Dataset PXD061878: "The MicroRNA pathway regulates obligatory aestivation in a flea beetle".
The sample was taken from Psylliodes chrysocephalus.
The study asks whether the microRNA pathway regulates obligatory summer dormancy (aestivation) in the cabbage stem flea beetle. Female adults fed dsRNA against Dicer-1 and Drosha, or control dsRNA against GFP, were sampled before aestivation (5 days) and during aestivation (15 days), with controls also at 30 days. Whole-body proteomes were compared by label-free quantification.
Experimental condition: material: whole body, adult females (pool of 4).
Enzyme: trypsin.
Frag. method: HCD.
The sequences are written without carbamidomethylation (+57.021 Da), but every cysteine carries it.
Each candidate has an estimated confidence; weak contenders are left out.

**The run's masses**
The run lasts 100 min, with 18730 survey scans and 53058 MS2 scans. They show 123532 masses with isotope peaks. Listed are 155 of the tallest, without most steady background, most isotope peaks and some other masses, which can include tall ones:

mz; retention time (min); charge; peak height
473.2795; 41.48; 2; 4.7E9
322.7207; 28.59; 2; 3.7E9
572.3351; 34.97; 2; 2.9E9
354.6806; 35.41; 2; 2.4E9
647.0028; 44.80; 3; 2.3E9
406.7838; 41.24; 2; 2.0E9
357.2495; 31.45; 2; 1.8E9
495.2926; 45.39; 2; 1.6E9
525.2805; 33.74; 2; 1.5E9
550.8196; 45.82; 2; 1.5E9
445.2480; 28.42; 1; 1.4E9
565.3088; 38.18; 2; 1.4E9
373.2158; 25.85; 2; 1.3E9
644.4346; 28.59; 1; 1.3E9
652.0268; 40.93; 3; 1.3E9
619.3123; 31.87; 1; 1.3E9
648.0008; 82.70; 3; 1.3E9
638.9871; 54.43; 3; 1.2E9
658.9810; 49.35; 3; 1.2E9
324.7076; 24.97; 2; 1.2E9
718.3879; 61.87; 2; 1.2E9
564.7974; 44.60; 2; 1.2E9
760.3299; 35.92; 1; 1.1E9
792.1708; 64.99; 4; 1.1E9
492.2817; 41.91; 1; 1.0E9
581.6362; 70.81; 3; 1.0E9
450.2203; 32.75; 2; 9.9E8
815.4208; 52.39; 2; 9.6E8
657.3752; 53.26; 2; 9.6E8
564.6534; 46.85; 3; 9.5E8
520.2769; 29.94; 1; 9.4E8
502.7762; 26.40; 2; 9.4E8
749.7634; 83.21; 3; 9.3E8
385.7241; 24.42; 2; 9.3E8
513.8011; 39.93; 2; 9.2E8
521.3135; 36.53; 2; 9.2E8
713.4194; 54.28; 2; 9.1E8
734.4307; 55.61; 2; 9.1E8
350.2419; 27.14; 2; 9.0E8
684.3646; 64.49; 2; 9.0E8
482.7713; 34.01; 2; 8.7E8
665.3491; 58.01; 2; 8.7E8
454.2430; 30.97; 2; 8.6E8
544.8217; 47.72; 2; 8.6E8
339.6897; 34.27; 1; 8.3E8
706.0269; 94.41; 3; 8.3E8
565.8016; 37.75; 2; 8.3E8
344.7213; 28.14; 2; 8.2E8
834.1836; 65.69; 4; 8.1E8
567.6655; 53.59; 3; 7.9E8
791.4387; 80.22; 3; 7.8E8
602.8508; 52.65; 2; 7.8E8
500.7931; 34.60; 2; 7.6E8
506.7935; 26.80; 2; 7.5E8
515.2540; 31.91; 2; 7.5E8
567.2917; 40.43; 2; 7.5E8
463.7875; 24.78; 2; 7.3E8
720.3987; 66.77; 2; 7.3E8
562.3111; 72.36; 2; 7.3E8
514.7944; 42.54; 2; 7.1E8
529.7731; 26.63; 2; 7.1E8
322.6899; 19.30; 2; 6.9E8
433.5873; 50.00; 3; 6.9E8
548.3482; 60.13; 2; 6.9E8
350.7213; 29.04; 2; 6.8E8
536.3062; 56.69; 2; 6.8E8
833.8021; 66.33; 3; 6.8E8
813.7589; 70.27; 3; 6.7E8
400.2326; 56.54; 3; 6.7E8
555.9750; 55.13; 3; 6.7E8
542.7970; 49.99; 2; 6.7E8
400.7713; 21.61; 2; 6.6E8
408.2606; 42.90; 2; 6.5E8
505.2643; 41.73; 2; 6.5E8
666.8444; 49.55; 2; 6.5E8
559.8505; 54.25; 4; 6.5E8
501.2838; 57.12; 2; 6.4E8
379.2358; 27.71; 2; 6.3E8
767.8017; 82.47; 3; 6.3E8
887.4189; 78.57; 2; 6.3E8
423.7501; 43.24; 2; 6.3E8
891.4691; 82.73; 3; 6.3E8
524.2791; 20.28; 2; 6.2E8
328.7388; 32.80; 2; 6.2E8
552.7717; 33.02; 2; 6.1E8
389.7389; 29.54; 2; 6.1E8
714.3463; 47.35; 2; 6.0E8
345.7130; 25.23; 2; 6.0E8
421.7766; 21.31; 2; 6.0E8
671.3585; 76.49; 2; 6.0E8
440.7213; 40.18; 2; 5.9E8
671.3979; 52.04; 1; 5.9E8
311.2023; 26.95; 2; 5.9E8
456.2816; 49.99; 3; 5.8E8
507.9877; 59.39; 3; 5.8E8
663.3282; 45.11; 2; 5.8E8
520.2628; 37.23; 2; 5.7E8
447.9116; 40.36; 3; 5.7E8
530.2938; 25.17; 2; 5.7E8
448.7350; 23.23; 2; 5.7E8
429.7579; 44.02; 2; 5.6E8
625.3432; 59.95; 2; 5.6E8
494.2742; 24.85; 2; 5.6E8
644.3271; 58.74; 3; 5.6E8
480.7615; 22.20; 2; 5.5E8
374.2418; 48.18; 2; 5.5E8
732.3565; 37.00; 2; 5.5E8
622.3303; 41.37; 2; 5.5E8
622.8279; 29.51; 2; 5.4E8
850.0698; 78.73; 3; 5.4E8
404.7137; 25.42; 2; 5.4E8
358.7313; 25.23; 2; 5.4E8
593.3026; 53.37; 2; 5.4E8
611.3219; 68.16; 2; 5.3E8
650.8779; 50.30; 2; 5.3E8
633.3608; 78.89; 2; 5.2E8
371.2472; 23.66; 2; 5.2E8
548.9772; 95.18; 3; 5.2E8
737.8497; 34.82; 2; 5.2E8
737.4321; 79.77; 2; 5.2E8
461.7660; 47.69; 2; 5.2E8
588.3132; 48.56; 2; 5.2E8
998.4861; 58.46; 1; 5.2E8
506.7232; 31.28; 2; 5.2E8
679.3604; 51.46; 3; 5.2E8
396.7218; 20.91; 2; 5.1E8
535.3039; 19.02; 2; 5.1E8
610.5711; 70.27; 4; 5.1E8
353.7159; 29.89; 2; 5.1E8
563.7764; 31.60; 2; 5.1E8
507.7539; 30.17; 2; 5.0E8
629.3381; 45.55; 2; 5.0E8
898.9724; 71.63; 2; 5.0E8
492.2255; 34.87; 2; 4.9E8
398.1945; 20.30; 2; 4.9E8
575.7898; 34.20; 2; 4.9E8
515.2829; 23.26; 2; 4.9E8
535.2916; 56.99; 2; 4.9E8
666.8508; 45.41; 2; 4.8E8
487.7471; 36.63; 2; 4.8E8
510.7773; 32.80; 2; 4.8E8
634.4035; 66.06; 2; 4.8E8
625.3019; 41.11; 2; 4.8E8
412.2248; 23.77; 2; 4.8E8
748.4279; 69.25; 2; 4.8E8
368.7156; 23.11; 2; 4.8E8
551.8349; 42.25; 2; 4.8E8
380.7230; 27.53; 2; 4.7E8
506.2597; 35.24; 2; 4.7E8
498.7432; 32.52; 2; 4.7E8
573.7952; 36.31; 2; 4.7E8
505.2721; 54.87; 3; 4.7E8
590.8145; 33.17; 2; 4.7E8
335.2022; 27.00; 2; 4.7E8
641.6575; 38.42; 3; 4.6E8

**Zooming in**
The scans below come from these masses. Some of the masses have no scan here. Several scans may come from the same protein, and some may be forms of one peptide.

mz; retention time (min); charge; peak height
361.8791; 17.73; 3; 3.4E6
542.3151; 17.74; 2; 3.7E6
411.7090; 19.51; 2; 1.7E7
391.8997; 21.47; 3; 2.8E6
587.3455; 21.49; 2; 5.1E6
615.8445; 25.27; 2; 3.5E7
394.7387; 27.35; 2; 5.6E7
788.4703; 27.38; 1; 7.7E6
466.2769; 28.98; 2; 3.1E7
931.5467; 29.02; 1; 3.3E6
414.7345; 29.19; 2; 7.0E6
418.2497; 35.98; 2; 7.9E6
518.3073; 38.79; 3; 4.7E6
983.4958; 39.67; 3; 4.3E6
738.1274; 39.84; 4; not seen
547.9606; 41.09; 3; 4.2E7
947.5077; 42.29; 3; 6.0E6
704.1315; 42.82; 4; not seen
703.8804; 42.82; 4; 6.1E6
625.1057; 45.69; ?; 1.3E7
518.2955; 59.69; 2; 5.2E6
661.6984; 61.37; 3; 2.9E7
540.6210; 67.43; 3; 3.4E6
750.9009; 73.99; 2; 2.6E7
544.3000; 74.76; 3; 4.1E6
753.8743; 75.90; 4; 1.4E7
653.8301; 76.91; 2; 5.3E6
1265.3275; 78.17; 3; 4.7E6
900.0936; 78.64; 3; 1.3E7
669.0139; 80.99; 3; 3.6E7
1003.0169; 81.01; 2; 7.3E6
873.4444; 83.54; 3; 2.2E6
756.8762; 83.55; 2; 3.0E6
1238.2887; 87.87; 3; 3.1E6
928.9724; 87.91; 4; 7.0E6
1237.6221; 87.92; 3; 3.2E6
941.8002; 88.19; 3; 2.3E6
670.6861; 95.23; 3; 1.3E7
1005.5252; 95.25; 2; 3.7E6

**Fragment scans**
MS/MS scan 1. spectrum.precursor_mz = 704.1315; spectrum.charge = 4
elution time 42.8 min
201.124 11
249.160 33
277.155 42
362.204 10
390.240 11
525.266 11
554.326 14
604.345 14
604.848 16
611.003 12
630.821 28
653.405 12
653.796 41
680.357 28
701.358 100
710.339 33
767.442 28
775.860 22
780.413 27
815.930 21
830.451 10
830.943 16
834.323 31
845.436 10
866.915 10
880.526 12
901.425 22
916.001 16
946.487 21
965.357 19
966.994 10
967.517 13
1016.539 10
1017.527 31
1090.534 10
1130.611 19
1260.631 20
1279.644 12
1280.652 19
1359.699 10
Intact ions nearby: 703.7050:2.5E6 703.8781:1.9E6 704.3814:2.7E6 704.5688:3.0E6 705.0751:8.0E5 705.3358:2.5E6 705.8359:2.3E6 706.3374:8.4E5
Fragment matches: 362.204 = y_4, 525.266 = y_5, 554.326 = b_6, 630.821 = y_12^2, 653.405 = b_7, 680.357 = y_13^2, 767.442 = b_8, 780.413 = y_15^2, 815.930 = y_16^2, 880.526 = b_9, 966.994 = y_19^2, 967.517 = b_20-NH3^2, 1090.534 = y_10, 1260.631 = y_12, 1359.699 = y_13
Sequence: KAPGSIVNISSQASLVGLNNHTVYGASK with an M+1 precursor 90%
Protein: Ketoreductase domain-containing protein (PSYICH_LOCUS8297, A0A9P0CQE6)

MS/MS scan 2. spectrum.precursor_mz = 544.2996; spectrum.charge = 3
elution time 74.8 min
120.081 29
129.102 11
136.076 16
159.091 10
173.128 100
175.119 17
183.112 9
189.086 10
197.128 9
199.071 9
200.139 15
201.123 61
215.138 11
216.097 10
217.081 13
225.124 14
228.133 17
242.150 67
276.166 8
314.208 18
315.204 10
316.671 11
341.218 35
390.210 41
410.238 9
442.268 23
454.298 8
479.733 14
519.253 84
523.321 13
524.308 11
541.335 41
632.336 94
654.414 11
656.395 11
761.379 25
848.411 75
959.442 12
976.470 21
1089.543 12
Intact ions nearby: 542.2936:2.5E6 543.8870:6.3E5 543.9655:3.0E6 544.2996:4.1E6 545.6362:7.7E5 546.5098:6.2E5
Fragment matches: 173.128 = a_2, 175.119 = y_1, 183.112 = b_2-H2O, 189.086 = SE-CO internal, 199.071 = SE-H2O internal, 200.139 = QV-CO internal, 201.123 = b_2, 216.097 = QS internal, 217.081 = SE internal, 228.133 = QV internal, 242.150 = IQ internal, 276.166 = y_2, 314.208 = b_3, 316.671 = y_5^2, 341.218 = IQV internal, 390.210 = y_3, 442.268 = b_4, 479.733 = y_8-H2O^2, 519.253 = y_4, 523.321 = b_5-H2O, 524.308 = b_5-NH3, 541.335 = b_5, 632.336 = y_5, 654.414 = b_6, 761.379 = y_6, 848.411 = y_7, 959.442 = y_8-NH3, 976.470 = y_8
Sequence: SLIQVLQSELENTR with an M+1 precursor 99%
Protein: Ubiquitin conjugation factor E4 B (PSYICH_LOCUS10568, A0A9P0CV37)

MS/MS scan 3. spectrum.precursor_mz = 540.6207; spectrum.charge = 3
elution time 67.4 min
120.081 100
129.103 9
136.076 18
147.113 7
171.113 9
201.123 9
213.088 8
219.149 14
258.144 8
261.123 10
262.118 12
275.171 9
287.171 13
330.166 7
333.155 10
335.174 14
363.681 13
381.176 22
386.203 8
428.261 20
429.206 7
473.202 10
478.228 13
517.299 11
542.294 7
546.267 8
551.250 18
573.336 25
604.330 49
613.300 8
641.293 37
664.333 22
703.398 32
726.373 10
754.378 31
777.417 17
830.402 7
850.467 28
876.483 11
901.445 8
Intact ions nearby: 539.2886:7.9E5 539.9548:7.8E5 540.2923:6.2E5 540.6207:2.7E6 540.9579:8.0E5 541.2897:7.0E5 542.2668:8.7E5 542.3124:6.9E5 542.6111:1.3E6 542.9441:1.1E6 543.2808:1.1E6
Fragment matches: 120.081 = immonium F, 129.103 = y_1-H2O, 147.113 = y_1, 262.118 = b_2, 330.166 = LTD internal, 333.155 = b_3, 335.174 = y_3, 546.267 = b_5, 551.250 = y_5, 664.333 = y_6, 777.417 = y_7, 876.483 = y_8
Sequence: FNAVNPTVILTDMGK 99%
Protein: Ketoreductase domain-containing protein (PSYICH_LOCUS8297, A0A9P0CQE6)

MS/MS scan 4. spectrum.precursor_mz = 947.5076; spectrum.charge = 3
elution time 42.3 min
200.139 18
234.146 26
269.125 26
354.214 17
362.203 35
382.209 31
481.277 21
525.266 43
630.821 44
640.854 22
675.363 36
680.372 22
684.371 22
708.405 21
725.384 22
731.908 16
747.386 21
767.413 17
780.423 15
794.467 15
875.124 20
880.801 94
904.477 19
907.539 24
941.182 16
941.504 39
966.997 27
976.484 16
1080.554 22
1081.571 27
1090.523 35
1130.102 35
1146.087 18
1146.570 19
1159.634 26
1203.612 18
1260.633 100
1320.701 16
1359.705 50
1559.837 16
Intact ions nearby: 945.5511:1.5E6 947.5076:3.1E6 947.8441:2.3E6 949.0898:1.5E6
Fragment matches: 200.139 = b_2, 234.146 = y_2, 354.214 = b_4, 362.203 = y_4, 525.266 = y_5, 630.821 = y_12^2, 725.384 = y_7, 780.423 = y_15^2, 941.504 = precursor-H2O^3, 966.997 = y_19^2, 976.484 = y_9, 1080.554 = y_21^2, 1090.523 = y_10, 1130.102 = y_22^2, 1203.612 = y_11, 1260.633 = y_12, 1359.705 = y_13, 1559.837 = y_15
Sequence: KAPGS(+27.99)IVNISSQASLVGLNNHTVYGASK 35% / K(+27.99)APGSIVNISSQASLVGLNNHTVYGASK 35% / (+27.99)-KAPGSIVNISSQASLVGLNNHTVYGASK 20% / anything else 10%
Protein: Ketoreductase domain-containing protein (PSYICH_LOCUS8297, A0A9P0CQE6)

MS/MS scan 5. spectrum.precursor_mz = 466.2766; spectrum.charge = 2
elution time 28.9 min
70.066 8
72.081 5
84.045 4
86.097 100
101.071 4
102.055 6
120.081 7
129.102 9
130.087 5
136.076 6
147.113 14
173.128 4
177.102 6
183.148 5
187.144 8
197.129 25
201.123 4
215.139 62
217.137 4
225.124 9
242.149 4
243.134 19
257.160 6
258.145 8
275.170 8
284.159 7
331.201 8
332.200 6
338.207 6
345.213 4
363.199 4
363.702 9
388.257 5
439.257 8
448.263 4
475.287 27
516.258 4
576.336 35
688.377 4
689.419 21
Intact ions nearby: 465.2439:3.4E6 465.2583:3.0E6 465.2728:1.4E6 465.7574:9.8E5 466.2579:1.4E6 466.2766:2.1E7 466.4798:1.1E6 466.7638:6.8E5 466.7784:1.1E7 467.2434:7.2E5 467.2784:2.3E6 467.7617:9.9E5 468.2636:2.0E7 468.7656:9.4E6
Fragment matches: 84.045 = immonium E-H2O, 86.097 = immonium L/I, 101.071 = immonium Q, 102.055 = a_1, 129.102 = y_1-H2O, 130.087 = y_1-NH3, 147.113 = y_1, 173.128 = SL-CO internal, 201.123 = SL internal, 215.139 = a_2, 225.124 = b_2-H2O, 242.149 = LQ internal, 243.134 = b_2, 257.160 = y_2-H2O, 258.145 = y_2-NH3, 275.170 = y_2, 338.207 = b_3-H2O, 345.213 = y_6^2, 388.257 = y_3, 439.257 = b_4-H2O, 475.287 = y_4, 576.336 = y_5, 689.419 = y_6
Sequence: ELLTSLQK 99%
Protein: Ketoreductase domain-containing protein (PSYICH_LOCUS8297, A0A9P0CQE6)

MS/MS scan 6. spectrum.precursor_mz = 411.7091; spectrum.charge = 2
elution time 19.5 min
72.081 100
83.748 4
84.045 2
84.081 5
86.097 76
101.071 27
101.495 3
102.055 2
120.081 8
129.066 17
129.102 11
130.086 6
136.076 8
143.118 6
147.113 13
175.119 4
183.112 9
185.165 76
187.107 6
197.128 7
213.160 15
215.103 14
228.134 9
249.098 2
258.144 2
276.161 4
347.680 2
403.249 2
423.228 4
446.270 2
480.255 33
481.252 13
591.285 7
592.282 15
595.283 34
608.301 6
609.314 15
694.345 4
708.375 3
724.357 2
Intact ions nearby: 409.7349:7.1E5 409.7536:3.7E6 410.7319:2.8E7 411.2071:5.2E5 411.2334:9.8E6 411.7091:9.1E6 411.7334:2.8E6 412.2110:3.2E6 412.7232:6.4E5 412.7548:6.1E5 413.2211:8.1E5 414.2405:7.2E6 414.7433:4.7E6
Fragment matches: 72.081 = immonium V, 101.071 = a_2, 120.081 = immonium F, 129.066 = b_2, 175.119 = y_1, 187.107 = VD-CO internal, 215.103 = VD internal, 228.134 = b_3, 276.161 = y_2, 347.680 = y_6^2, 423.228 = y_3, 480.255 = y_4, 595.283 = y_5, 694.345 = y_6
Sequence: GAVDGFTR 99%
Protein: Ketoreductase domain-containing protein (PSYICH_LOCUS8297, A0A9P0CQE6)

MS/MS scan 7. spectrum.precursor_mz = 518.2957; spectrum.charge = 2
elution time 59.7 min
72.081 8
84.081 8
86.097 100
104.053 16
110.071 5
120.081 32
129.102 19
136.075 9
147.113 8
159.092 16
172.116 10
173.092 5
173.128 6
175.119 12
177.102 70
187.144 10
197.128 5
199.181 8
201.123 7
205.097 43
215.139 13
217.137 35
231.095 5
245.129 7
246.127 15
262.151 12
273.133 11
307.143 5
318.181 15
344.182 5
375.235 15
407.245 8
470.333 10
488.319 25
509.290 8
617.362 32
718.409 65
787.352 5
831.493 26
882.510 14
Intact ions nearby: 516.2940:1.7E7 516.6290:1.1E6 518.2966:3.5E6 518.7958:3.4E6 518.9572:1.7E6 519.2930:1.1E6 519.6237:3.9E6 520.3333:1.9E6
Fragment matches: 86.097 = immonium L/I, 120.081 = immonium F, 173.128 = IS-CO internal, 175.119 = y_1, 177.102 = a_2, 187.144 = LT-CO internal, 197.128 = LT-H2O internal, 201.123 = IS internal, 205.097 = b_2, 215.139 = LT internal, 231.095 = TE internal, 262.151 = y_2, 318.181 = b_3, 344.182 = LTE internal, 375.235 = y_3, 407.245 = y_7-H2O^2, 488.319 = y_4, 509.290 = precursor-H2O^2, 617.362 = y_5, 718.409 = y_6, 831.493 = y_7
Sequence: GFLTELISR 99%
Protein: Ubiquitin conjugation factor E4 B (PSYICH_LOCUS10568, A0A9P0CV37)

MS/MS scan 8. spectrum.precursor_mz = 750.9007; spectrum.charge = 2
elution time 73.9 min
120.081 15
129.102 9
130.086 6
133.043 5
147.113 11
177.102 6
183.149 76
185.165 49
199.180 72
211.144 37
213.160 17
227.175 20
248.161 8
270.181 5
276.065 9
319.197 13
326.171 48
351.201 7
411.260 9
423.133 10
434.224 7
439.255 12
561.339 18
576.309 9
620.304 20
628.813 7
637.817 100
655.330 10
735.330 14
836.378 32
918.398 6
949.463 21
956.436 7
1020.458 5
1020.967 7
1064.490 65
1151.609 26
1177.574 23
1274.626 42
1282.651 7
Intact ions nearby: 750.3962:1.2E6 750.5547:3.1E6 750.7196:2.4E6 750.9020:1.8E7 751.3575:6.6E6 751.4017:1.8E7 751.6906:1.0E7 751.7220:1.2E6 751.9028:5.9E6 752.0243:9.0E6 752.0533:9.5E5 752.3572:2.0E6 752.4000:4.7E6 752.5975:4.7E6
Fragment matches: 129.102 = y_1-H2O, 130.086 = y_1-NH3, 147.113 = y_1, 183.149 = IP-CO internal, 199.180 = a_2, 211.144 = IP internal, 227.175 = b_2, 248.161 = y_2, 319.197 = y_3, 326.171 = PLD internal, 434.224 = y_4, 439.255 = IPLD internal, 620.304 = y_5, 628.813 = y_11-H2O^2, 637.817 = y_11^2, 655.330 = PLDLTD internal, 735.330 = y_6, 836.378 = y_7, 949.463 = y_8, 1064.490 = y_9, 1177.574 = y_10, 1274.626 = y_11
Sequence: IIPLDLTDWDATK 99%
Protein: Ketoreductase domain-containing protein (PSYICH_LOCUS8297, A0A9P0CQE6)

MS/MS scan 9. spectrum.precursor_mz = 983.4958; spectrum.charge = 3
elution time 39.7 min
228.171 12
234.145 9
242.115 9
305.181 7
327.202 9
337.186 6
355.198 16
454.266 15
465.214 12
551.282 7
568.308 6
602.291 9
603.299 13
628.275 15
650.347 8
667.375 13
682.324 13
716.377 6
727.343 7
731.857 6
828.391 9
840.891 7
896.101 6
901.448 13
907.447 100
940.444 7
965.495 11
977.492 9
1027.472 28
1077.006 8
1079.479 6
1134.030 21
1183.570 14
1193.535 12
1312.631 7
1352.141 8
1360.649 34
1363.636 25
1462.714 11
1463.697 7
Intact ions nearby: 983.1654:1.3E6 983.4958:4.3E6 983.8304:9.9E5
Fragment matches: 228.171 = b_2, 234.145 = y_2, 242.115 = PGS internal, 305.181 = y_3, 327.202 = IVN internal, 355.198 = PGSI internal, 454.266 = PGSIV internal, 465.214 = y_4, 568.308 = PGSIVN internal, 628.275 = y_5, 682.324 = y_12^2, 727.343 = y_6, 731.857 = y_13^2, 828.391 = y_7, 840.891 = y_15^2, 940.444 = y_17^2, 977.492 = precursor-NH3^3, 1027.472 = y_19^2, 1077.006 = y_20^2, 1079.479 = y_9, 1134.030 = y_21^2, 1183.570 = y_22^2, 1193.535 = y_10, 1352.141 = y_26-NH3^2, 1360.649 = y_26^2, 1363.636 = y_12, 1462.714 = y_13
Sequence: KVPGSIVNVSSQASMVGLNNHTVYCASK with an M+1 precursor 99%
Protein: Ketoreductase domain-containing protein (PSYICH_LOCUS8297, A0A9P0CQE6)

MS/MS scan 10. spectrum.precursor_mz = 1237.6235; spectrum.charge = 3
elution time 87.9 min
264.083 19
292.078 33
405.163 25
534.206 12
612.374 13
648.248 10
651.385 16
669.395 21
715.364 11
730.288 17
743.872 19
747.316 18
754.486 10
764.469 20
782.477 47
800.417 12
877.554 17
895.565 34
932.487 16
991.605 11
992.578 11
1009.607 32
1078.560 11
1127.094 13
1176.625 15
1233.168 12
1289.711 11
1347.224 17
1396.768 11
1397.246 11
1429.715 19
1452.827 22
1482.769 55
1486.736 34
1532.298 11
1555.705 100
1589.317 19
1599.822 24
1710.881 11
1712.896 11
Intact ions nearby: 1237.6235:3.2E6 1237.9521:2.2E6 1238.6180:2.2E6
Fragment matches: 264.083 = a_2, 292.078 = b_2, 405.163 = b_3, 534.206 = b_4, 648.248 = b_5, 715.364 = y_12^2, 730.288 = b_6-NH3, 743.872 = y_13^2, 747.316 = b_6, 800.417 = y_14^2, 1127.094 = y_21^2, 1176.625 = y_22^2, 1233.168 = y_23^2, 1289.711 = y_24^2, 1347.224 = y_25^2, 1396.768 = y_26^2, 1429.715 = y_12, 1482.769 = y_28^2, 1486.736 = y_13, 1532.298 = y_29^2, 1555.705 = b_14-NH3, 1589.317 = y_30^2, 1599.822 = y_14, 1712.896 = y_15
Sequence: CMLENVGDVDLLVNNAGLAILGPLTEVKEEDVDR 90%
Protein: Ketoreductase domain-containing protein (PSYICH_LOCUS8297, A0A9P0CQE6)

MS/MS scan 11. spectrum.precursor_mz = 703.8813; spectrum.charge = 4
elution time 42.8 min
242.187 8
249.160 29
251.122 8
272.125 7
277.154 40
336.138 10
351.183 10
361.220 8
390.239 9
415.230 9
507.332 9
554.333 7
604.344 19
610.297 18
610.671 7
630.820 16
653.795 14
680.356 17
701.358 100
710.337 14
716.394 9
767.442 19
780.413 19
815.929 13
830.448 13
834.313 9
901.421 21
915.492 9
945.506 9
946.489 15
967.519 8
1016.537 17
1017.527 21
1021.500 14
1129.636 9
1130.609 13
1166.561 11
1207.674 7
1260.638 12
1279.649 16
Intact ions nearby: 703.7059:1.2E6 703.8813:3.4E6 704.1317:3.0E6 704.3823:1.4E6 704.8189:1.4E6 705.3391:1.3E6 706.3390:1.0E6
Fragment matches: 554.333 = b_6, 630.820 = y_12^2, 680.356 = y_13^2, 767.442 = b_8, 780.413 = y_15^2, 815.929 = y_16^2, 967.519 = b_20-NH3^2, 1260.638 = y_12
Sequence: KAPGSIVNISSQASLVGLNNHTVYGASK 60% / anything else 40%
Protein: Ketoreductase domain-containing protein (PSYICH_LOCUS8297, A0A9P0CQE6), if the peptide is right

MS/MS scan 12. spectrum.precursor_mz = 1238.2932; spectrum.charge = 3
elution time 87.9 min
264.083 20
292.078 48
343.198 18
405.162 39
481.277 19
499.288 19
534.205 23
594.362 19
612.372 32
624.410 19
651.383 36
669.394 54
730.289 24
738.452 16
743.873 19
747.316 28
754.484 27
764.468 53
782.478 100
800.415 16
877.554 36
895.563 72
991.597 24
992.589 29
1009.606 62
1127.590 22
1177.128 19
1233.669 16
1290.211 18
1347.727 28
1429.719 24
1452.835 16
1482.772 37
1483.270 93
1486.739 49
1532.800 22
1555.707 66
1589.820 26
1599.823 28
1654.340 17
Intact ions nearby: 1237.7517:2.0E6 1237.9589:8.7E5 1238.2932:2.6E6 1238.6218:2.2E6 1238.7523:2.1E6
Fragment matches: 264.083 = a_2, 292.078 = b_2, 405.162 = b_3, 534.205 = b_4, 730.289 = b_6-NH3, 743.873 = y_13^2, 747.316 = b_6, 800.415 = y_14^2, 1127.590 = y_21^2, 1177.128 = y_22^2, 1233.669 = y_23^2, 1290.211 = y_24^2, 1347.727 = y_25^2, 1429.719 = y_12, 1483.270 = y_28^2, 1486.739 = y_13, 1532.800 = y_29^2, 1555.707 = b_14-NH3, 1589.820 = y_30^2, 1599.823 = y_14, 1654.340 = y_31^2
Sequence: CMLENVGDVDLLVNN(+0.98)AGLAILGPLTEVKEEDVDR with an M+1 precursor 45% / CMLENVGDVDLLVN(+0.98)NAGLAILGPLTEVKEEDVDR with an M+1 precursor 45%
Protein: Ketoreductase domain-containing protein (PSYICH_LOCUS8297, A0A9P0CQE6)

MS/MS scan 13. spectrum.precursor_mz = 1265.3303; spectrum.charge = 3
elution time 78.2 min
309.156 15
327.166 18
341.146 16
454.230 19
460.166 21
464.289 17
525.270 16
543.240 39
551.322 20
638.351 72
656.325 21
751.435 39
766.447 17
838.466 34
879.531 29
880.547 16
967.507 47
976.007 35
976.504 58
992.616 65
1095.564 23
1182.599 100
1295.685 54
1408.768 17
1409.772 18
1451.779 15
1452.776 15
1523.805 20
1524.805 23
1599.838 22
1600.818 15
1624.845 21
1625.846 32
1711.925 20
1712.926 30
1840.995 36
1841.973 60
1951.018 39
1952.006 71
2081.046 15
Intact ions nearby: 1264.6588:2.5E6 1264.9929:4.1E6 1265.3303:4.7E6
Fragment matches: nothing assigned
Sequence: no reliable match

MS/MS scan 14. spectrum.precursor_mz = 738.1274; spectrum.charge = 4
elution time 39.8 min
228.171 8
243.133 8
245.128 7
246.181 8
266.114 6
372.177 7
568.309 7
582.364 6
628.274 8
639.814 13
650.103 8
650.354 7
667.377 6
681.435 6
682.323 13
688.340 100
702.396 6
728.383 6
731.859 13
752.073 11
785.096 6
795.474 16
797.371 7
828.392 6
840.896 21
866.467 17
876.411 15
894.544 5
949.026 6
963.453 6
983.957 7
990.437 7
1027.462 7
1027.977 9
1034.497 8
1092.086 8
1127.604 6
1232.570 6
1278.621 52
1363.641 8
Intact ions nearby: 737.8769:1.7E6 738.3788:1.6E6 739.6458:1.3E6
Fragment matches: 228.171 = b_2, 568.309 = PGSIVN internal, 582.364 = b_6, 628.274 = y_5, 681.435 = b_7, 682.323 = y_12^2, 731.859 = y_13^2, 795.474 = b_8, 797.371 = y_14^2, 828.392 = y_7, 840.896 = y_15^2, 876.411 = y_16^2, 894.544 = b_9, 983.957 = y_18^2, 1027.462 = y_19^2, 1363.641 = y_12
Sequence: KVPGSIVNVSSQASMVGLNNHTVYCASK with an M+2 precursor 90%
Protein: Ketoreductase domain-containing protein (PSYICH_LOCUS8297, A0A9P0CQE6)

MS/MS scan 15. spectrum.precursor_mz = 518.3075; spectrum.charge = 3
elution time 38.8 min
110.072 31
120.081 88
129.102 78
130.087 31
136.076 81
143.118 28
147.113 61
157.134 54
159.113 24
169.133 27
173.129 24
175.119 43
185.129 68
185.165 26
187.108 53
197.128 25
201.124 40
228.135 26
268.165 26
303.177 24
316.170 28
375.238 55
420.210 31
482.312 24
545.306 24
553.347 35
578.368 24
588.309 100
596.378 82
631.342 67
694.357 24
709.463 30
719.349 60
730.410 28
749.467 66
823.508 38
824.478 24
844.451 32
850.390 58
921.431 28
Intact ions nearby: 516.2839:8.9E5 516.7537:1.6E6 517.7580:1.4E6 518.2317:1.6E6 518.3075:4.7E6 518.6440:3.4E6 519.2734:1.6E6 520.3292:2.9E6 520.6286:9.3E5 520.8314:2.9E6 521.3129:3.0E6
Fragment matches: 129.102 = y_1-H2O, 130.087 = y_1-NH3, 147.113 = y_1, 268.165 = PGI internal, 578.368 = b_6-H2O, 596.378 = b_6, 631.342 = y_5, 709.463 = b_7, 730.410 = y_6, 823.508 = b_8, 844.451 = y_7
Sequence: KPGILSINVNLQEK 90%
Protein: P-type Cu(+) transporter (PSYICH_LOCUS12085, A0A9P0D5W5)

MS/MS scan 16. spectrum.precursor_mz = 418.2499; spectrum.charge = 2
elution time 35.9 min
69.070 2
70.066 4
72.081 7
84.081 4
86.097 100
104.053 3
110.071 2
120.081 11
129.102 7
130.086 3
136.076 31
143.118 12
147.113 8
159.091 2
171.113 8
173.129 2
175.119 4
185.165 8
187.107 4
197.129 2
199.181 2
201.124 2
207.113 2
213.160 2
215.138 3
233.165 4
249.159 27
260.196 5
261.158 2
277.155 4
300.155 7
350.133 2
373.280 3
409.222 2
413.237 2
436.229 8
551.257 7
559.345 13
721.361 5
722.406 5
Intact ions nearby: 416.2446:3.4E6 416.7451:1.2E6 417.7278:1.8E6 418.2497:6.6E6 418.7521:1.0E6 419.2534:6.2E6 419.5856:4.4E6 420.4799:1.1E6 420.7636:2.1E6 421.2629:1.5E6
Fragment matches: 84.081 = immonium K-NH3, 86.097 = immonium L/I, 129.102 = y_1-H2O, 130.086 = y_1-NH3, 136.076 = immonium Y, 147.113 = y_1, 249.159 = a_2, 260.196 = y_2, 277.155 = b_2, 300.155 = IDA internal, 413.237 = IIDA internal, 559.345 = y_5
Sequence: YIIDAIK 50% / IYLLGEK 20% / anything else 30%
Protein: P-type Cu(+) transporter (PSYICH_LOCUS12085, A0A9P0D5W5), if the peptide is right

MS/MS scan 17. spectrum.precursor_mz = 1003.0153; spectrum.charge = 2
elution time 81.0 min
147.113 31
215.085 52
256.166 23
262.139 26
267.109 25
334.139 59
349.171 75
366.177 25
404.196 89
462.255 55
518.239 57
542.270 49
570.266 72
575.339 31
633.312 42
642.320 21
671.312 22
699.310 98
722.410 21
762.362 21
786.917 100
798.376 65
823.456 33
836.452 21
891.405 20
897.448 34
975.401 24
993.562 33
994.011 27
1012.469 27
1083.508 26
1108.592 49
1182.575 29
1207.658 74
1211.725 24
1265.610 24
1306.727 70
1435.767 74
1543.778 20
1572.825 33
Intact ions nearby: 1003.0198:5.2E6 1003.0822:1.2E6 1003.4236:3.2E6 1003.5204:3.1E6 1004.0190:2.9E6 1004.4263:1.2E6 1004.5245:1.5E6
Fragment matches: 147.113 = y_1, 262.139 = y_2, 267.109 = HE internal, 334.139 = b_3, 349.171 = y_3, 366.177 = EVH internal, 462.255 = y_4, 542.270 = a_5, 570.266 = b_5, 575.339 = y_5, 633.312 = b_12-H2O^2, 642.320 = b_12^2, 671.312 = a_6, 699.310 = b_6, 722.410 = y_6, 786.917 = y_14^2, 798.376 = b_7, 823.456 = y_7, 836.452 = y_15^2, 897.448 = b_8, 993.562 = y_9, 994.011 = precursor-H2O^2, 1012.469 = b_9, 1083.508 = b_10, 1108.592 = y_10, 1182.575 = b_11, 1207.658 = y_11, 1265.610 = b_12-H2O, 1306.727 = y_12, 1435.767 = y_13, 1543.778 = b_14, 1572.825 = y_14
Sequence: FGEVHEVVDAVTFLLSDK 99%
Protein: Ketoreductase domain-containing protein (PSYICH_LOCUS8297, A0A9P0CQE6)

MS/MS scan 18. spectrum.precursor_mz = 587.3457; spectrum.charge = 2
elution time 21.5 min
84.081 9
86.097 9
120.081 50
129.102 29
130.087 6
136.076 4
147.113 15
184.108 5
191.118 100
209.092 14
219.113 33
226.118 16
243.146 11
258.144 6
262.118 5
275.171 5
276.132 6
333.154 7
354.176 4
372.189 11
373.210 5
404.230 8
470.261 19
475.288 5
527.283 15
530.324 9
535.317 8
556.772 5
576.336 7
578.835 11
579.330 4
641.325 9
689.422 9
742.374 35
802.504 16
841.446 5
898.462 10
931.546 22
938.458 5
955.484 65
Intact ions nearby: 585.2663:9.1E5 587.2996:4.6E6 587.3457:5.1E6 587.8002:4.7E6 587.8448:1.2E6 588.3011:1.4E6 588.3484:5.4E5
Relative to scan 5, this peptide measures about 242.14 Da heavier. Recurring here: scan 5's y_1, y_2, y_4, y_5 and y_6.
Fragment matches: 84.081 = immonium K-NH3, 86.097 = immonium L/I, 129.102 = y_1-H2O, 130.087 = y_1-NH3, 147.113 = y_1, 226.118 = b_2-NH3, 243.146 = b_2, 258.144 = y_2-NH3, 275.171 = y_2, 354.176 = b_3-H2O, 372.189 = b_3, 475.288 = y_4, 530.324 = y_9^2, 576.336 = y_5, 578.835 = precursor-NH3^2, 689.422 = y_6, 802.504 = y_7, 931.546 = y_8
Sequence: NKELLTSLQK 99%
Protein: Ketoreductase domain-containing protein (PSYICH_LOCUS8297, A0A9P0CQE6)
Looks chimeric with: AFGGVTNGPPEK/2 at m/z 587.30, with 219.113 = b_2, 276.132 = b_3, 333.154 = b_4, 373.210 = y_3, 470.261 = y_4, 527.283 = y_5, 641.325 = y_6, 742.374 = y_7, 841.446 = y_8, 898.462 = y_9, 955.484 = y_10

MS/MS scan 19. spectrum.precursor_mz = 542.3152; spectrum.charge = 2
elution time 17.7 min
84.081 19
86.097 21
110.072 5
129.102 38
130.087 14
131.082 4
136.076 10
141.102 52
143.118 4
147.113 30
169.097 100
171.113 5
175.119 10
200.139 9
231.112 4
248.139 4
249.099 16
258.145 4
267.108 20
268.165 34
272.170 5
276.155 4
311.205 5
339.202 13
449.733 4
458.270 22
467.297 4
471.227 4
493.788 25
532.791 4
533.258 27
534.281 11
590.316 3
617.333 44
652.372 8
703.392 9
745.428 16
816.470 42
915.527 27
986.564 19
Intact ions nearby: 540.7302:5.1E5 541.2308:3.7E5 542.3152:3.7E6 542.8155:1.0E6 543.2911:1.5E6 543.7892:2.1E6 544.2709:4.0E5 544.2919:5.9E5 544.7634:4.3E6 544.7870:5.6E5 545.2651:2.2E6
Fragment matches: 84.081 = immonium K-NH3, 86.097 = immonium L/I, 129.102 = y_1-H2O, 130.087 = y_1-NH3, 141.102 = a_2, 143.118 = AV-CO internal, 147.113 = y_1, 169.097 = b_2, 171.113 = AV internal, 200.139 = AK internal, 258.145 = y_2-H2O, 268.165 = b_3, 276.155 = y_2, 311.205 = a_4, 339.202 = b_4, 458.270 = y_8^2, 467.297 = b_5, 471.227 = PMLE internal, 493.788 = y_9^2, 617.333 = y_5, 745.428 = y_6, 816.470 = y_7, 915.527 = y_8, 986.564 = y_9
Sequence: PAVAKPMLEK 99%
Protein: Ketoreductase domain-containing protein (PSYICH_LOCUS8297, A0A9P0CQE6)

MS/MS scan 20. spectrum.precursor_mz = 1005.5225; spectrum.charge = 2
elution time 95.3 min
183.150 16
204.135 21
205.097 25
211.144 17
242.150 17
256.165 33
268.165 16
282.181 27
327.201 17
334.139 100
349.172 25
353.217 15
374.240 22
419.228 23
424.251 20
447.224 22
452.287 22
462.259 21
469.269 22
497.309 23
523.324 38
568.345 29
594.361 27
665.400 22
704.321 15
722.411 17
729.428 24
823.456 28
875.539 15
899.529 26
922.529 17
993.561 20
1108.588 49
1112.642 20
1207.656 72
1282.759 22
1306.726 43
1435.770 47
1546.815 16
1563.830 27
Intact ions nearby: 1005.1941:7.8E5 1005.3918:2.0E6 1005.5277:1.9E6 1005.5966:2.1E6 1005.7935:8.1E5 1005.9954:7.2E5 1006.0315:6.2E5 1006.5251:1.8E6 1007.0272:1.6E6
Fragment matches: 205.097 = b_2, 242.150 = IQ internal, 334.139 = b_3, 349.172 = y_3, 419.228 = a_4, 447.224 = b_4, 462.259 = y_4, 704.321 = b_6, 722.411 = y_6, 823.456 = y_7, 922.529 = y_8, 993.561 = y_9, 1108.588 = y_10, 1207.656 = y_11, 1306.726 = y_12, 1435.770 = y_13, 1563.830 = y_14
Sequence: FGEIQEVVDAVTFLISDK 99%
Protein: Ketoreductase domain-containing protein (PSYICH_LOCUS8297, A0A9P0CQE6)

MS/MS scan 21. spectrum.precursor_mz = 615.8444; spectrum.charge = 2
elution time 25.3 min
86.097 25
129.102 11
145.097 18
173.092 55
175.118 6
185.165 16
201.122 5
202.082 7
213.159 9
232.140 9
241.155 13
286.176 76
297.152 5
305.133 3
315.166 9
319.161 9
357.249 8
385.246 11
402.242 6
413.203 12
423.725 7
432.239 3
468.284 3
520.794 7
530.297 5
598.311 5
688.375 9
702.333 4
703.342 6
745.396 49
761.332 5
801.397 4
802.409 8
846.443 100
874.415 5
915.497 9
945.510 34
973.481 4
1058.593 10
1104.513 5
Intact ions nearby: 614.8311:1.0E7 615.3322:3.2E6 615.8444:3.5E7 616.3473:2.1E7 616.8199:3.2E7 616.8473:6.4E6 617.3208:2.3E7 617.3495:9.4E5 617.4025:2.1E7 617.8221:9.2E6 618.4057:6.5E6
Fragment matches: 86.097 = immonium L/I, 145.097 = a_2, 173.092 = b_2, 175.118 = y_1, 185.165 = LV-CO internal, 201.122 = VT internal, 213.159 = LV internal, 232.140 = y_2, 286.176 = b_3, 357.249 = a_4, 385.246 = b_4, 402.242 = y_4, 423.725 = y_9^2, 468.284 = b_5-H2O, 520.794 = y_11-H2O^2, 688.375 = y_7, 745.396 = y_8, 846.443 = y_9, 945.510 = y_10, 1058.593 = y_11
Sequence: TALVTGASQGIGR 99%
Protein: Ketoreductase domain-containing protein (PSYICH_LOCUS8297, A0A9P0CQE6)

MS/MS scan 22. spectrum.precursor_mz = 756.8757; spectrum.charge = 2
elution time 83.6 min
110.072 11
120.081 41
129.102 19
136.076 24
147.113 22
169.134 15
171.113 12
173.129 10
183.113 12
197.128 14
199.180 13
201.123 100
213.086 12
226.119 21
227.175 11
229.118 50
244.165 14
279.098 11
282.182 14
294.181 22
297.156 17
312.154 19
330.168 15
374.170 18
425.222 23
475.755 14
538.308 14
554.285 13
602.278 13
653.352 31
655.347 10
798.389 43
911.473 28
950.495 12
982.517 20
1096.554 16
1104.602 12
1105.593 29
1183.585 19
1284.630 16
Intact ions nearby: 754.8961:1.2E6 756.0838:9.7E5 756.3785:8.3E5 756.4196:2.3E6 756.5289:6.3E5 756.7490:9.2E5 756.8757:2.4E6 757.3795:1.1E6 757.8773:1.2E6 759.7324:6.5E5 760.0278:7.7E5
Fragment matches: 120.081 = immonium F, 129.102 = y_1-H2O, 147.113 = y_1, 201.123 = a_2, 229.118 = b_2, 294.181 = y_2, 312.154 = b_3-H2O, 330.168 = b_3, 374.170 = TSNA internal, 425.222 = y_3, 538.308 = y_4, 602.278 = b_6, 798.389 = y_6, 911.473 = y_7, 982.517 = y_8, 1096.554 = y_9, 1183.585 = y_10, 1284.630 = y_11
Sequence: DLTSNAIMEIMFK 99%
Protein: Ubiquitin conjugation factor E4 B (PSYICH_LOCUS10568, A0A9P0CV37)

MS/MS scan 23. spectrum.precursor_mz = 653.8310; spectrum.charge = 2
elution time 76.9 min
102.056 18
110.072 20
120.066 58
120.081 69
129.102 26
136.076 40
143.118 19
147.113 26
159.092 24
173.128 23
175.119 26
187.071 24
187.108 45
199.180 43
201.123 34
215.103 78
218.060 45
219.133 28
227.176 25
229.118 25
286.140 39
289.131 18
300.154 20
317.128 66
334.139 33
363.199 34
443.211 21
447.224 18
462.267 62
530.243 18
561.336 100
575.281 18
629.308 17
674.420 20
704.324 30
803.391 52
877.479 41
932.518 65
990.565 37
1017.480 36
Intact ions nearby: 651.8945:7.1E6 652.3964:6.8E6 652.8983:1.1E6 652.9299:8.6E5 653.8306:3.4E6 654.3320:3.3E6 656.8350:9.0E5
Compared with scan 20, this peptide measures about 703.38 Da lighter. The peaks in common include that scan's b_3, b_4 and b_6.
Fragment matches: 102.056 = y_1-H2O, 120.066 = y_1, 120.081 = immonium F, 201.123 = y_2-H2O, 219.133 = y_2, 286.140 = VDA internal, 300.154 = GEI internal, 334.139 = b_3, 443.211 = EVVD internal, 447.224 = b_4, 575.281 = b_5, 704.324 = b_6, 803.391 = b_7, 1017.480 = b_9
Sequence: FGEIQEVVDAVT 99%
Protein: Ketoreductase domain-containing protein (PSYICH_LOCUS8297, A0A9P0CQE6)

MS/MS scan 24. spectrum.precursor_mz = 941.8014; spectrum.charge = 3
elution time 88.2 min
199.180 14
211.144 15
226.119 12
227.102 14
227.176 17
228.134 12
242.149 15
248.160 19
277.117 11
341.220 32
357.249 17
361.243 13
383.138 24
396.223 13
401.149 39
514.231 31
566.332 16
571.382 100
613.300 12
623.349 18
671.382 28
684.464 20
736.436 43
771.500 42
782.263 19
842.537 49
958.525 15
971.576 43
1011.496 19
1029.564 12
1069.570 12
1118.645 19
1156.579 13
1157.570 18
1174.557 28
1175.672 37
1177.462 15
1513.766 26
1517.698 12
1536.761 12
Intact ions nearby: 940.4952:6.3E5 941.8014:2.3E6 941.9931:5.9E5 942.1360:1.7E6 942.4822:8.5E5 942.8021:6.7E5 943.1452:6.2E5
Fragment matches: 199.180 = a_2, 211.144 = LP internal, 226.119 = PQ internal, 227.176 = b_2, 228.134 = IN internal, 248.160 = y_2, 277.117 = FE internal, 341.220 = b_3, 361.243 = y_3, 396.223 = PQGI internal, 566.332 = b_5, 571.382 = y_5, 623.349 = b_6, 684.464 = y_6, 736.436 = b_7, 771.500 = y_7, 842.537 = y_8, 971.576 = y_9, 1011.496 = b_9, 1118.645 = y_10, 1174.557 = b_10, 1175.672 = y_11, 1517.698 = b_13, 1536.761 = y_14
Sequence: IINPQGICDYIDDMGFEASLPLLTK 99%
Protein: P-type Cu(+) transporter (PSYICH_LOCUS12085, A0A9P0D5W5)

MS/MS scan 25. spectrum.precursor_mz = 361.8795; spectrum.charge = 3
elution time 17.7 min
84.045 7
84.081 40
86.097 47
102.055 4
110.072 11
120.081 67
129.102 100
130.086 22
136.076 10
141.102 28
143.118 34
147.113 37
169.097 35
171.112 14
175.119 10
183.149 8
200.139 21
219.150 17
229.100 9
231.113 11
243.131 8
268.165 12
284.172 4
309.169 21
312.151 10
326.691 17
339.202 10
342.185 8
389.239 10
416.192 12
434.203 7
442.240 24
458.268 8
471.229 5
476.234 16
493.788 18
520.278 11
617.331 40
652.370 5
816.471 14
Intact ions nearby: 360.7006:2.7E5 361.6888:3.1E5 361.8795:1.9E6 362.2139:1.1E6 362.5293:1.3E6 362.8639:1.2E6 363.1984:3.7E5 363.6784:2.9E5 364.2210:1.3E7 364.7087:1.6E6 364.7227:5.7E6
The same neutral mass as scan 19, in a different charge state and at about the same time. The peaks in common include that scan's b_2, b_3, b_4, y_1, y_5, y_8^2 and y_9^2.
Fragment matches: 84.045 = immonium E-H2O, 84.081 = immonium K-NH3, 86.097 = immonium L/I, 102.055 = immonium E, 129.102 = y_1-H2O, 130.086 = y_1-NH3, 141.102 = a_2, 147.113 = y_1, 169.097 = b_2, 268.165 = b_3, 309.169 = y_5^2, 339.202 = b_4, 342.185 = PML internal, 389.239 = y_3, 458.268 = y_8^2, 471.229 = PMLE internal, 493.788 = y_9^2, 520.278 = y_4, 617.331 = y_5
Sequence: PAVAKPMLEK 99%
Protein: Ketoreductase domain-containing protein (PSYICH_LOCUS8297, A0A9P0CQE6)

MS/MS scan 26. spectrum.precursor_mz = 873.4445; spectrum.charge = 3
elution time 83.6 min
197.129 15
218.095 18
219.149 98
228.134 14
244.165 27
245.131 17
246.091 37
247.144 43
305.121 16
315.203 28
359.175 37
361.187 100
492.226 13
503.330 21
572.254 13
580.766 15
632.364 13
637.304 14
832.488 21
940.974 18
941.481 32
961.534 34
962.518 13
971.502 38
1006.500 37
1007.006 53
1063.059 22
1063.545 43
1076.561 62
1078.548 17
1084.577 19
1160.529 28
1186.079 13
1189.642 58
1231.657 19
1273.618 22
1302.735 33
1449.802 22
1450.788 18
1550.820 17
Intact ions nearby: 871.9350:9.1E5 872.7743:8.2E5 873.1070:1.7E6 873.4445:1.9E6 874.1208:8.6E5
Fragment matches: 218.095 = NM-CO internal, 219.149 = a_2, 245.131 = ML internal, 246.091 = NM internal, 247.144 = b_2, 359.175 = NML internal, 361.187 = b_3, 492.226 = b_4, 503.330 = y_4, 632.364 = y_5, 832.488 = y_7, 940.974 = y_16^2, 941.481 = y_16^2 13C, 961.534 = y_8, 1006.500 = y_17^2, 1007.006 = y_17^2 13C, 1063.059 = y_18^2, 1076.561 = y_9, 1189.642 = y_10, 1302.735 = y_11, 1449.802 = y_12, 1550.820 = y_13
Sequence: FVNMLMNDTTFLLDESLESLKR with an M+2 precursor 85% / FVNMLMN(+0.98)DTTFLLDESLESLKR with an M+1 precursor 15%
Protein: Ubiquitin conjugation factor E4 B (PSYICH_LOCUS10568, A0A9P0CV37)

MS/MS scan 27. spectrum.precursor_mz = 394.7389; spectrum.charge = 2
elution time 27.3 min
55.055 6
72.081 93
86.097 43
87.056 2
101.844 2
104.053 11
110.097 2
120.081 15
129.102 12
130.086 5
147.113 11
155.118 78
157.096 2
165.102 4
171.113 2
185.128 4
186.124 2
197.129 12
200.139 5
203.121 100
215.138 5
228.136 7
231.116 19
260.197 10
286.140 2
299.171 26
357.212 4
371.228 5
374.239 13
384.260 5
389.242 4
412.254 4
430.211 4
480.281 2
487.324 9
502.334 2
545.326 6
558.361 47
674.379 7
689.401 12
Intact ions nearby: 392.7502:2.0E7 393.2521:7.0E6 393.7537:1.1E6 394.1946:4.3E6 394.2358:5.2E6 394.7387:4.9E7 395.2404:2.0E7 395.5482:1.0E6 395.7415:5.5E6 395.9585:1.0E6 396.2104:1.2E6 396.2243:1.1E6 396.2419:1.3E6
Fragment matches: 72.081 = immonium V, 86.097 = immonium L/I, 87.056 = immonium N, 104.053 = immonium M, 129.102 = y_1-H2O, 130.086 = y_1-NH3, 147.113 = y_1, 185.128 = AI internal, 200.139 = IN-CO internal, 203.121 = a_2, 228.136 = IN internal, 231.116 = b_2, 260.197 = y_2, 299.171 = AIN internal, 357.212 = y_3-NH3, 374.239 = y_3, 412.254 = AINI internal, 430.211 = MAIN internal, 487.324 = y_4, 558.361 = y_5, 689.401 = y_6
Sequence: VMAINIK 99%
Protein: Ketoreductase domain-containing protein (PSYICH_LOCUS8297, A0A9P0CQE6)

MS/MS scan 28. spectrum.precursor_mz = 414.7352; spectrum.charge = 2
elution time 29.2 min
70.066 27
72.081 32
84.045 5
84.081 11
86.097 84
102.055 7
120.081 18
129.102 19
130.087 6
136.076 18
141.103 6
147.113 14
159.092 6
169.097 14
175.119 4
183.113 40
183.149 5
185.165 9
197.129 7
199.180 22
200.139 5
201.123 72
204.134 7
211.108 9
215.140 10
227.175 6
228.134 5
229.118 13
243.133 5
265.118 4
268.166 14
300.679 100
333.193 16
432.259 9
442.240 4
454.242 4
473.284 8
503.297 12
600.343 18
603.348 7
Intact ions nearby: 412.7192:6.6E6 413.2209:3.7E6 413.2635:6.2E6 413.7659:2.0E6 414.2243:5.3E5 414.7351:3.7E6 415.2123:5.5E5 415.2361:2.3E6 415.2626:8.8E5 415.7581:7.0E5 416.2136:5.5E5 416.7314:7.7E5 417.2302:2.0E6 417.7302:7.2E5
Fragment matches: 70.066 = immonium P, 72.081 = immonium V, 84.045 = immonium E-H2O, 84.081 = immonium K-NH3, 102.055 = a_1, 129.102 = y_1-H2O, 130.087 = y_1-NH3, 141.103 = PA-CO internal, 147.113 = y_1, 159.092 = immonium W, 169.097 = PA internal, 197.129 = VP internal, 201.123 = a_2, 211.108 = b_2-H2O, 229.118 = b_2, 268.166 = VPA internal, 300.679 = y_5^2, 333.193 = y_2, 432.259 = y_3, 454.242 = PAVW internal, 503.297 = y_4
Sequence: EVPAVWK 90%
Protein: Anamorsin homolog (PSYICH_LOCUS10497, A0A9P0GDS1)

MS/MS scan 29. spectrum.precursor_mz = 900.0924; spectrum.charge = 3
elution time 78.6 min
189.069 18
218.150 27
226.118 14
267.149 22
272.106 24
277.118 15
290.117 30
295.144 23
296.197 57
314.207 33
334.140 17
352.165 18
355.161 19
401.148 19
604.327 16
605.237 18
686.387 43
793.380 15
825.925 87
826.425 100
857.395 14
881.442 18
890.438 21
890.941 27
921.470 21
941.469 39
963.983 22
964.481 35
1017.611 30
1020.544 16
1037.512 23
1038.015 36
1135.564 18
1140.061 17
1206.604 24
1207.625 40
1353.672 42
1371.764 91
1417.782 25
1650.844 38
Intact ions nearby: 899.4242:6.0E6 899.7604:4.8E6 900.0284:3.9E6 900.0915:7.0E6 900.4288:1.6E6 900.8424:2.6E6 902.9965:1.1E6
Fragment matches: nothing assigned
Sequence: not identified

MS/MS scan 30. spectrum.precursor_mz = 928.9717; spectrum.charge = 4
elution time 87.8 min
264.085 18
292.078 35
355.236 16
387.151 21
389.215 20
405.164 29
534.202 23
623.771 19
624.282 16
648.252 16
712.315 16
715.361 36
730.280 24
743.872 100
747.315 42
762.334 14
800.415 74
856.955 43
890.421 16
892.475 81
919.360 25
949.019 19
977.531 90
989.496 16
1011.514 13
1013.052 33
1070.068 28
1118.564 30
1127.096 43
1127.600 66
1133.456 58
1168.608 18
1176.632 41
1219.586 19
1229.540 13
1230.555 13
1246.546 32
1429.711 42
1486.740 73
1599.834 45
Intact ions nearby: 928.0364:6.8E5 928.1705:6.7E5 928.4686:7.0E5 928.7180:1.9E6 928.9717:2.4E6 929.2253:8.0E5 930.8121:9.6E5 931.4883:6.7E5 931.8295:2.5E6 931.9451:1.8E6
Fragment matches: 264.085 = a_2, 292.078 = b_2, 355.236 = GLAI internal, 387.151 = b_3-H2O, 389.215 = y_3, 405.164 = b_3, 534.202 = b_4, 648.252 = b_5, 715.361 = y_12^2, 730.280 = b_6-NH3, 743.872 = y_13^2, 747.315 = b_6, 762.334 = y_6, 800.415 = y_14^2, 856.955 = y_15^2, 890.421 = y_7, 892.475 = y_16^2, 919.360 = b_8, 949.019 = y_17^2, 977.531 = y_18^2, 989.496 = y_8, 1013.052 = y_19^2, 1070.068 = y_20^2, 1118.564 = y_21-NH3^2, 1127.096 = y_21^2, 1127.600 = y_21^2 13C, 1133.456 = b_10, 1176.632 = y_22^2, 1219.586 = y_10, 1246.546 = b_11, 1429.711 = y_12, 1486.740 = y_13, 1599.834 = y_14
Sequence: CMLENVGDVDLLVNNAGLAILGPLTEVKEEDVDR with an M+2 precursor 98%
Protein: Ketoreductase domain-containing protein (PSYICH_LOCUS8297, A0A9P0CQE6)

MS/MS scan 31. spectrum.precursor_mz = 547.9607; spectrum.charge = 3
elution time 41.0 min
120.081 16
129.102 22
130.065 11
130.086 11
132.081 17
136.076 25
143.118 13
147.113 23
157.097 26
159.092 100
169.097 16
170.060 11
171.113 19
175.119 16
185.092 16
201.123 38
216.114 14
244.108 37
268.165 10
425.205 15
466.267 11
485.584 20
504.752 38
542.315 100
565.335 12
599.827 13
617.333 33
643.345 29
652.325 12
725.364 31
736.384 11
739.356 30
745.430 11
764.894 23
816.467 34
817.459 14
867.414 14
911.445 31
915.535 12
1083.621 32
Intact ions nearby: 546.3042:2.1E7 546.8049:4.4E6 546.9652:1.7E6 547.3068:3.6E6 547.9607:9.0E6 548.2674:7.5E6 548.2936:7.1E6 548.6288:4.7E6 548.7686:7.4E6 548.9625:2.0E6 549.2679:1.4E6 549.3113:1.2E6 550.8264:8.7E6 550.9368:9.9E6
Compared with scan 19, the neutral mass is about 558.24 Da heavier. The peaks in common include that scan's y_1, y_5, y_6, y_7 and y_8.
Fragment matches: 129.102 = y_1-H2O, 130.086 = y_1-NH3, 143.118 = a_2, 147.113 = y_1, 159.092 = immonium W, 169.097 = PA internal, 171.113 = b_2, 216.114 = GW-CO internal, 244.108 = GW internal, 268.165 = PAV internal, 542.315 = y_10^2, 599.827 = y_11^2, 617.333 = y_5, 643.345 = y_12^2, 736.384 = y_13^2, 745.430 = y_6, 764.894 = y_14^2, 816.467 = y_7, 915.535 = y_8, 1083.621 = y_10
Sequence: LGWSDPAVAKPMLEK 99%
Protein: Ketoreductase domain-containing protein (PSYICH_LOCUS8297, A0A9P0CQE6)
Looks chimeric with: SPWCVAFTK/2 at m/z 548.27, with 185.092 = b_2, 466.267 = y_4, 565.335 = y_5, 725.364 = y_6, 911.445 = y_7

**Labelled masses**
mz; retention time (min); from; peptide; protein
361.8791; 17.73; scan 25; PAVAKPMLEK; Ketoreductase domain-containing protein (A0A9P0CQE6)
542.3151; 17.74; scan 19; PAVAKPMLEK; Ketoreductase domain-containing protein (A0A9P0CQE6)
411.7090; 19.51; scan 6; GAVDGFTR; Ketoreductase domain-containing protein (A0A9P0CQE6)
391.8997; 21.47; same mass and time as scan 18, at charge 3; NKELLTSLQK; Ketoreductase domain-containing protein (A0A9P0CQE6)
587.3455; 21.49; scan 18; NKELLTSLQK; Ketoreductase domain-containing protein (A0A9P0CQE6)
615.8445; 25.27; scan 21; TALVTGASQGIGR; Ketoreductase domain-containing protein (A0A9P0CQE6)
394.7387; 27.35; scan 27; VMAINIK; Ketoreductase domain-containing protein (A0A9P0CQE6)
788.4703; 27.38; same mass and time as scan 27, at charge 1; VMAINIK; Ketoreductase domain-containing protein (A0A9P0CQE6)
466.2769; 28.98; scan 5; ELLTSLQK; Ketoreductase domain-containing protein (A0A9P0CQE6)
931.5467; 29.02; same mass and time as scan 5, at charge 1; ELLTSLQK; Ketoreductase domain-containing protein (A0A9P0CQE6)
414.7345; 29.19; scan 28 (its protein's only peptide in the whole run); EVPAVWK; Anamorsin homolog (A0A9P0GDS1) (rests on one peptide)
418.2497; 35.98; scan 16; YIIDAIK (only a guess); P-type Cu(+) transporter (A0A9P0D5W5), if the peptide is right
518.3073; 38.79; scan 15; KPGILSINVNLQEK; P-type Cu(+) transporter (A0A9P0D5W5)
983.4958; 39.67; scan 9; KVPGSIVNVSSQASMVGLNNHTVYCASK with an M+1 precursor; Ketoreductase domain-containing protein (A0A9P0CQE6)
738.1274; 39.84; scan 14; KVPGSIVNVSSQASMVGLNNHTVYCASK with an M+2 precursor; Ketoreductase domain-containing protein (A0A9P0CQE6)
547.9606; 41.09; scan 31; LGWSDPAVAKPMLEK; Ketoreductase domain-containing protein (A0A9P0CQE6)
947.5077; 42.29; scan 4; KAPGS(+27.99)IVNISSQASLVGLNNHTVYGASK (site uncertain); Ketoreductase domain-containing protein (A0A9P0CQE6)
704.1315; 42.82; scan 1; KAPGSIVNISSQASLVGLNNHTVYGASK with an M+1 precursor; Ketoreductase domain-containing protein (A0A9P0CQE6)
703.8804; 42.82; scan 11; KAPGSIVNISSQASLVGLNNHTVYGASK (uncertain); Ketoreductase domain-containing protein (A0A9P0CQE6), if the peptide is right
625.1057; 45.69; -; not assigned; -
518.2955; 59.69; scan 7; GFLTELISR; Ubiquitin conjugation factor E4 B (A0A9P0CV37)
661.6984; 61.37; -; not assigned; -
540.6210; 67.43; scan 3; FNAVNPTVILTDMGK; Ketoreductase domain-containing protein (A0A9P0CQE6)
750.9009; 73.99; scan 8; IIPLDLTDWDATK; Ketoreductase domain-containing protein (A0A9P0CQE6)
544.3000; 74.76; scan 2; SLIQVLQSELENTR with an M+1 precursor; Ubiquitin conjugation factor E4 B (A0A9P0CV37)
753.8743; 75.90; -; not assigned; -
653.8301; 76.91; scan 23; FGEIQEVVDAVT; Ketoreductase domain-containing protein (A0A9P0CQE6)
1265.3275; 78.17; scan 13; not assigned; -
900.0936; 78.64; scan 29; not assigned; -
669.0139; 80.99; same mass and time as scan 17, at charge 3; FGEVHEVVDAVTFLLSDK; Ketoreductase domain-containing protein (A0A9P0CQE6)
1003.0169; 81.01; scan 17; FGEVHEVVDAVTFLLSDK; Ketoreductase domain-containing protein (A0A9P0CQE6)
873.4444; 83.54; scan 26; FVNMLMNDTTFLLDESLESLKR with an M+2 precursor; Ubiquitin conjugation factor E4 B (A0A9P0CV37)
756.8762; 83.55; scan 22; DLTSNAIMEIMFK; Ubiquitin conjugation factor E4 B (A0A9P0CV37)
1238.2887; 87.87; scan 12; CMLENVGDVDLLVNN(+0.98)AGLAILGPLTEVKEEDVDR with an M+1 precursor (uncertain); Ketoreductase domain-containing protein (A0A9P0CQE6)
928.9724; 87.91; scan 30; CMLENVGDVDLLVNNAGLAILGPLTEVKEEDVDR with an M+2 precursor; Ketoreductase domain-containing protein (A0A9P0CQE6)
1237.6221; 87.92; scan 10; CMLENVGDVDLLVNNAGLAILGPLTEVKEEDVDR; Ketoreductase domain-containing protein (A0A9P0CQE6)
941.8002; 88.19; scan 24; IINPQGICDYIDDMGFEASLPLLTK; P-type Cu(+) transporter (A0A9P0D5W5)
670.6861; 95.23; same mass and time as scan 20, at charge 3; FGEIQEVVDAVTFLISDK; Ketoreductase domain-containing protein (A0A9P0CQE6)
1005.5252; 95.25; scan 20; FGEIQEVVDAVTFLISDK; Ketoreductase domain-containing protein (A0A9P0CQE6)

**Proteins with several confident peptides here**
- Scans 1, 3, 4, 5, 6, 8, 9, 10, 12, 14, 17, 18, 19, 20, 21, 23, 25, 27, 30 and 31: 15 peptides of Ketoreductase domain-containing protein (PSYICH_LOCUS8297, A0A9P0CQE6). These scans cover residues 9-21, 40-49, 56-109, 126-161, 174-203, 209-226, 264-291 and 347-364 of its 382 residues. Scan 11 may belong here too.
- Scans 2, 7, 22 and 26: 4 peptides of Ubiquitin conjugation factor E4 B (PSYICH_LOCUS10568, A0A9P0CV37). These scans cover residues 210-222, 360-368, 480-493 and 882-903 of its 1158 residues.
- Scans 15 and 24: 2 peptides of P-type Cu(+) transporter (PSYICH_LOCUS12085, A0A9P0D5W5). These scans cover residues 86-99 and 109-133 of its 1215 residues. Scan 16 may belong here too.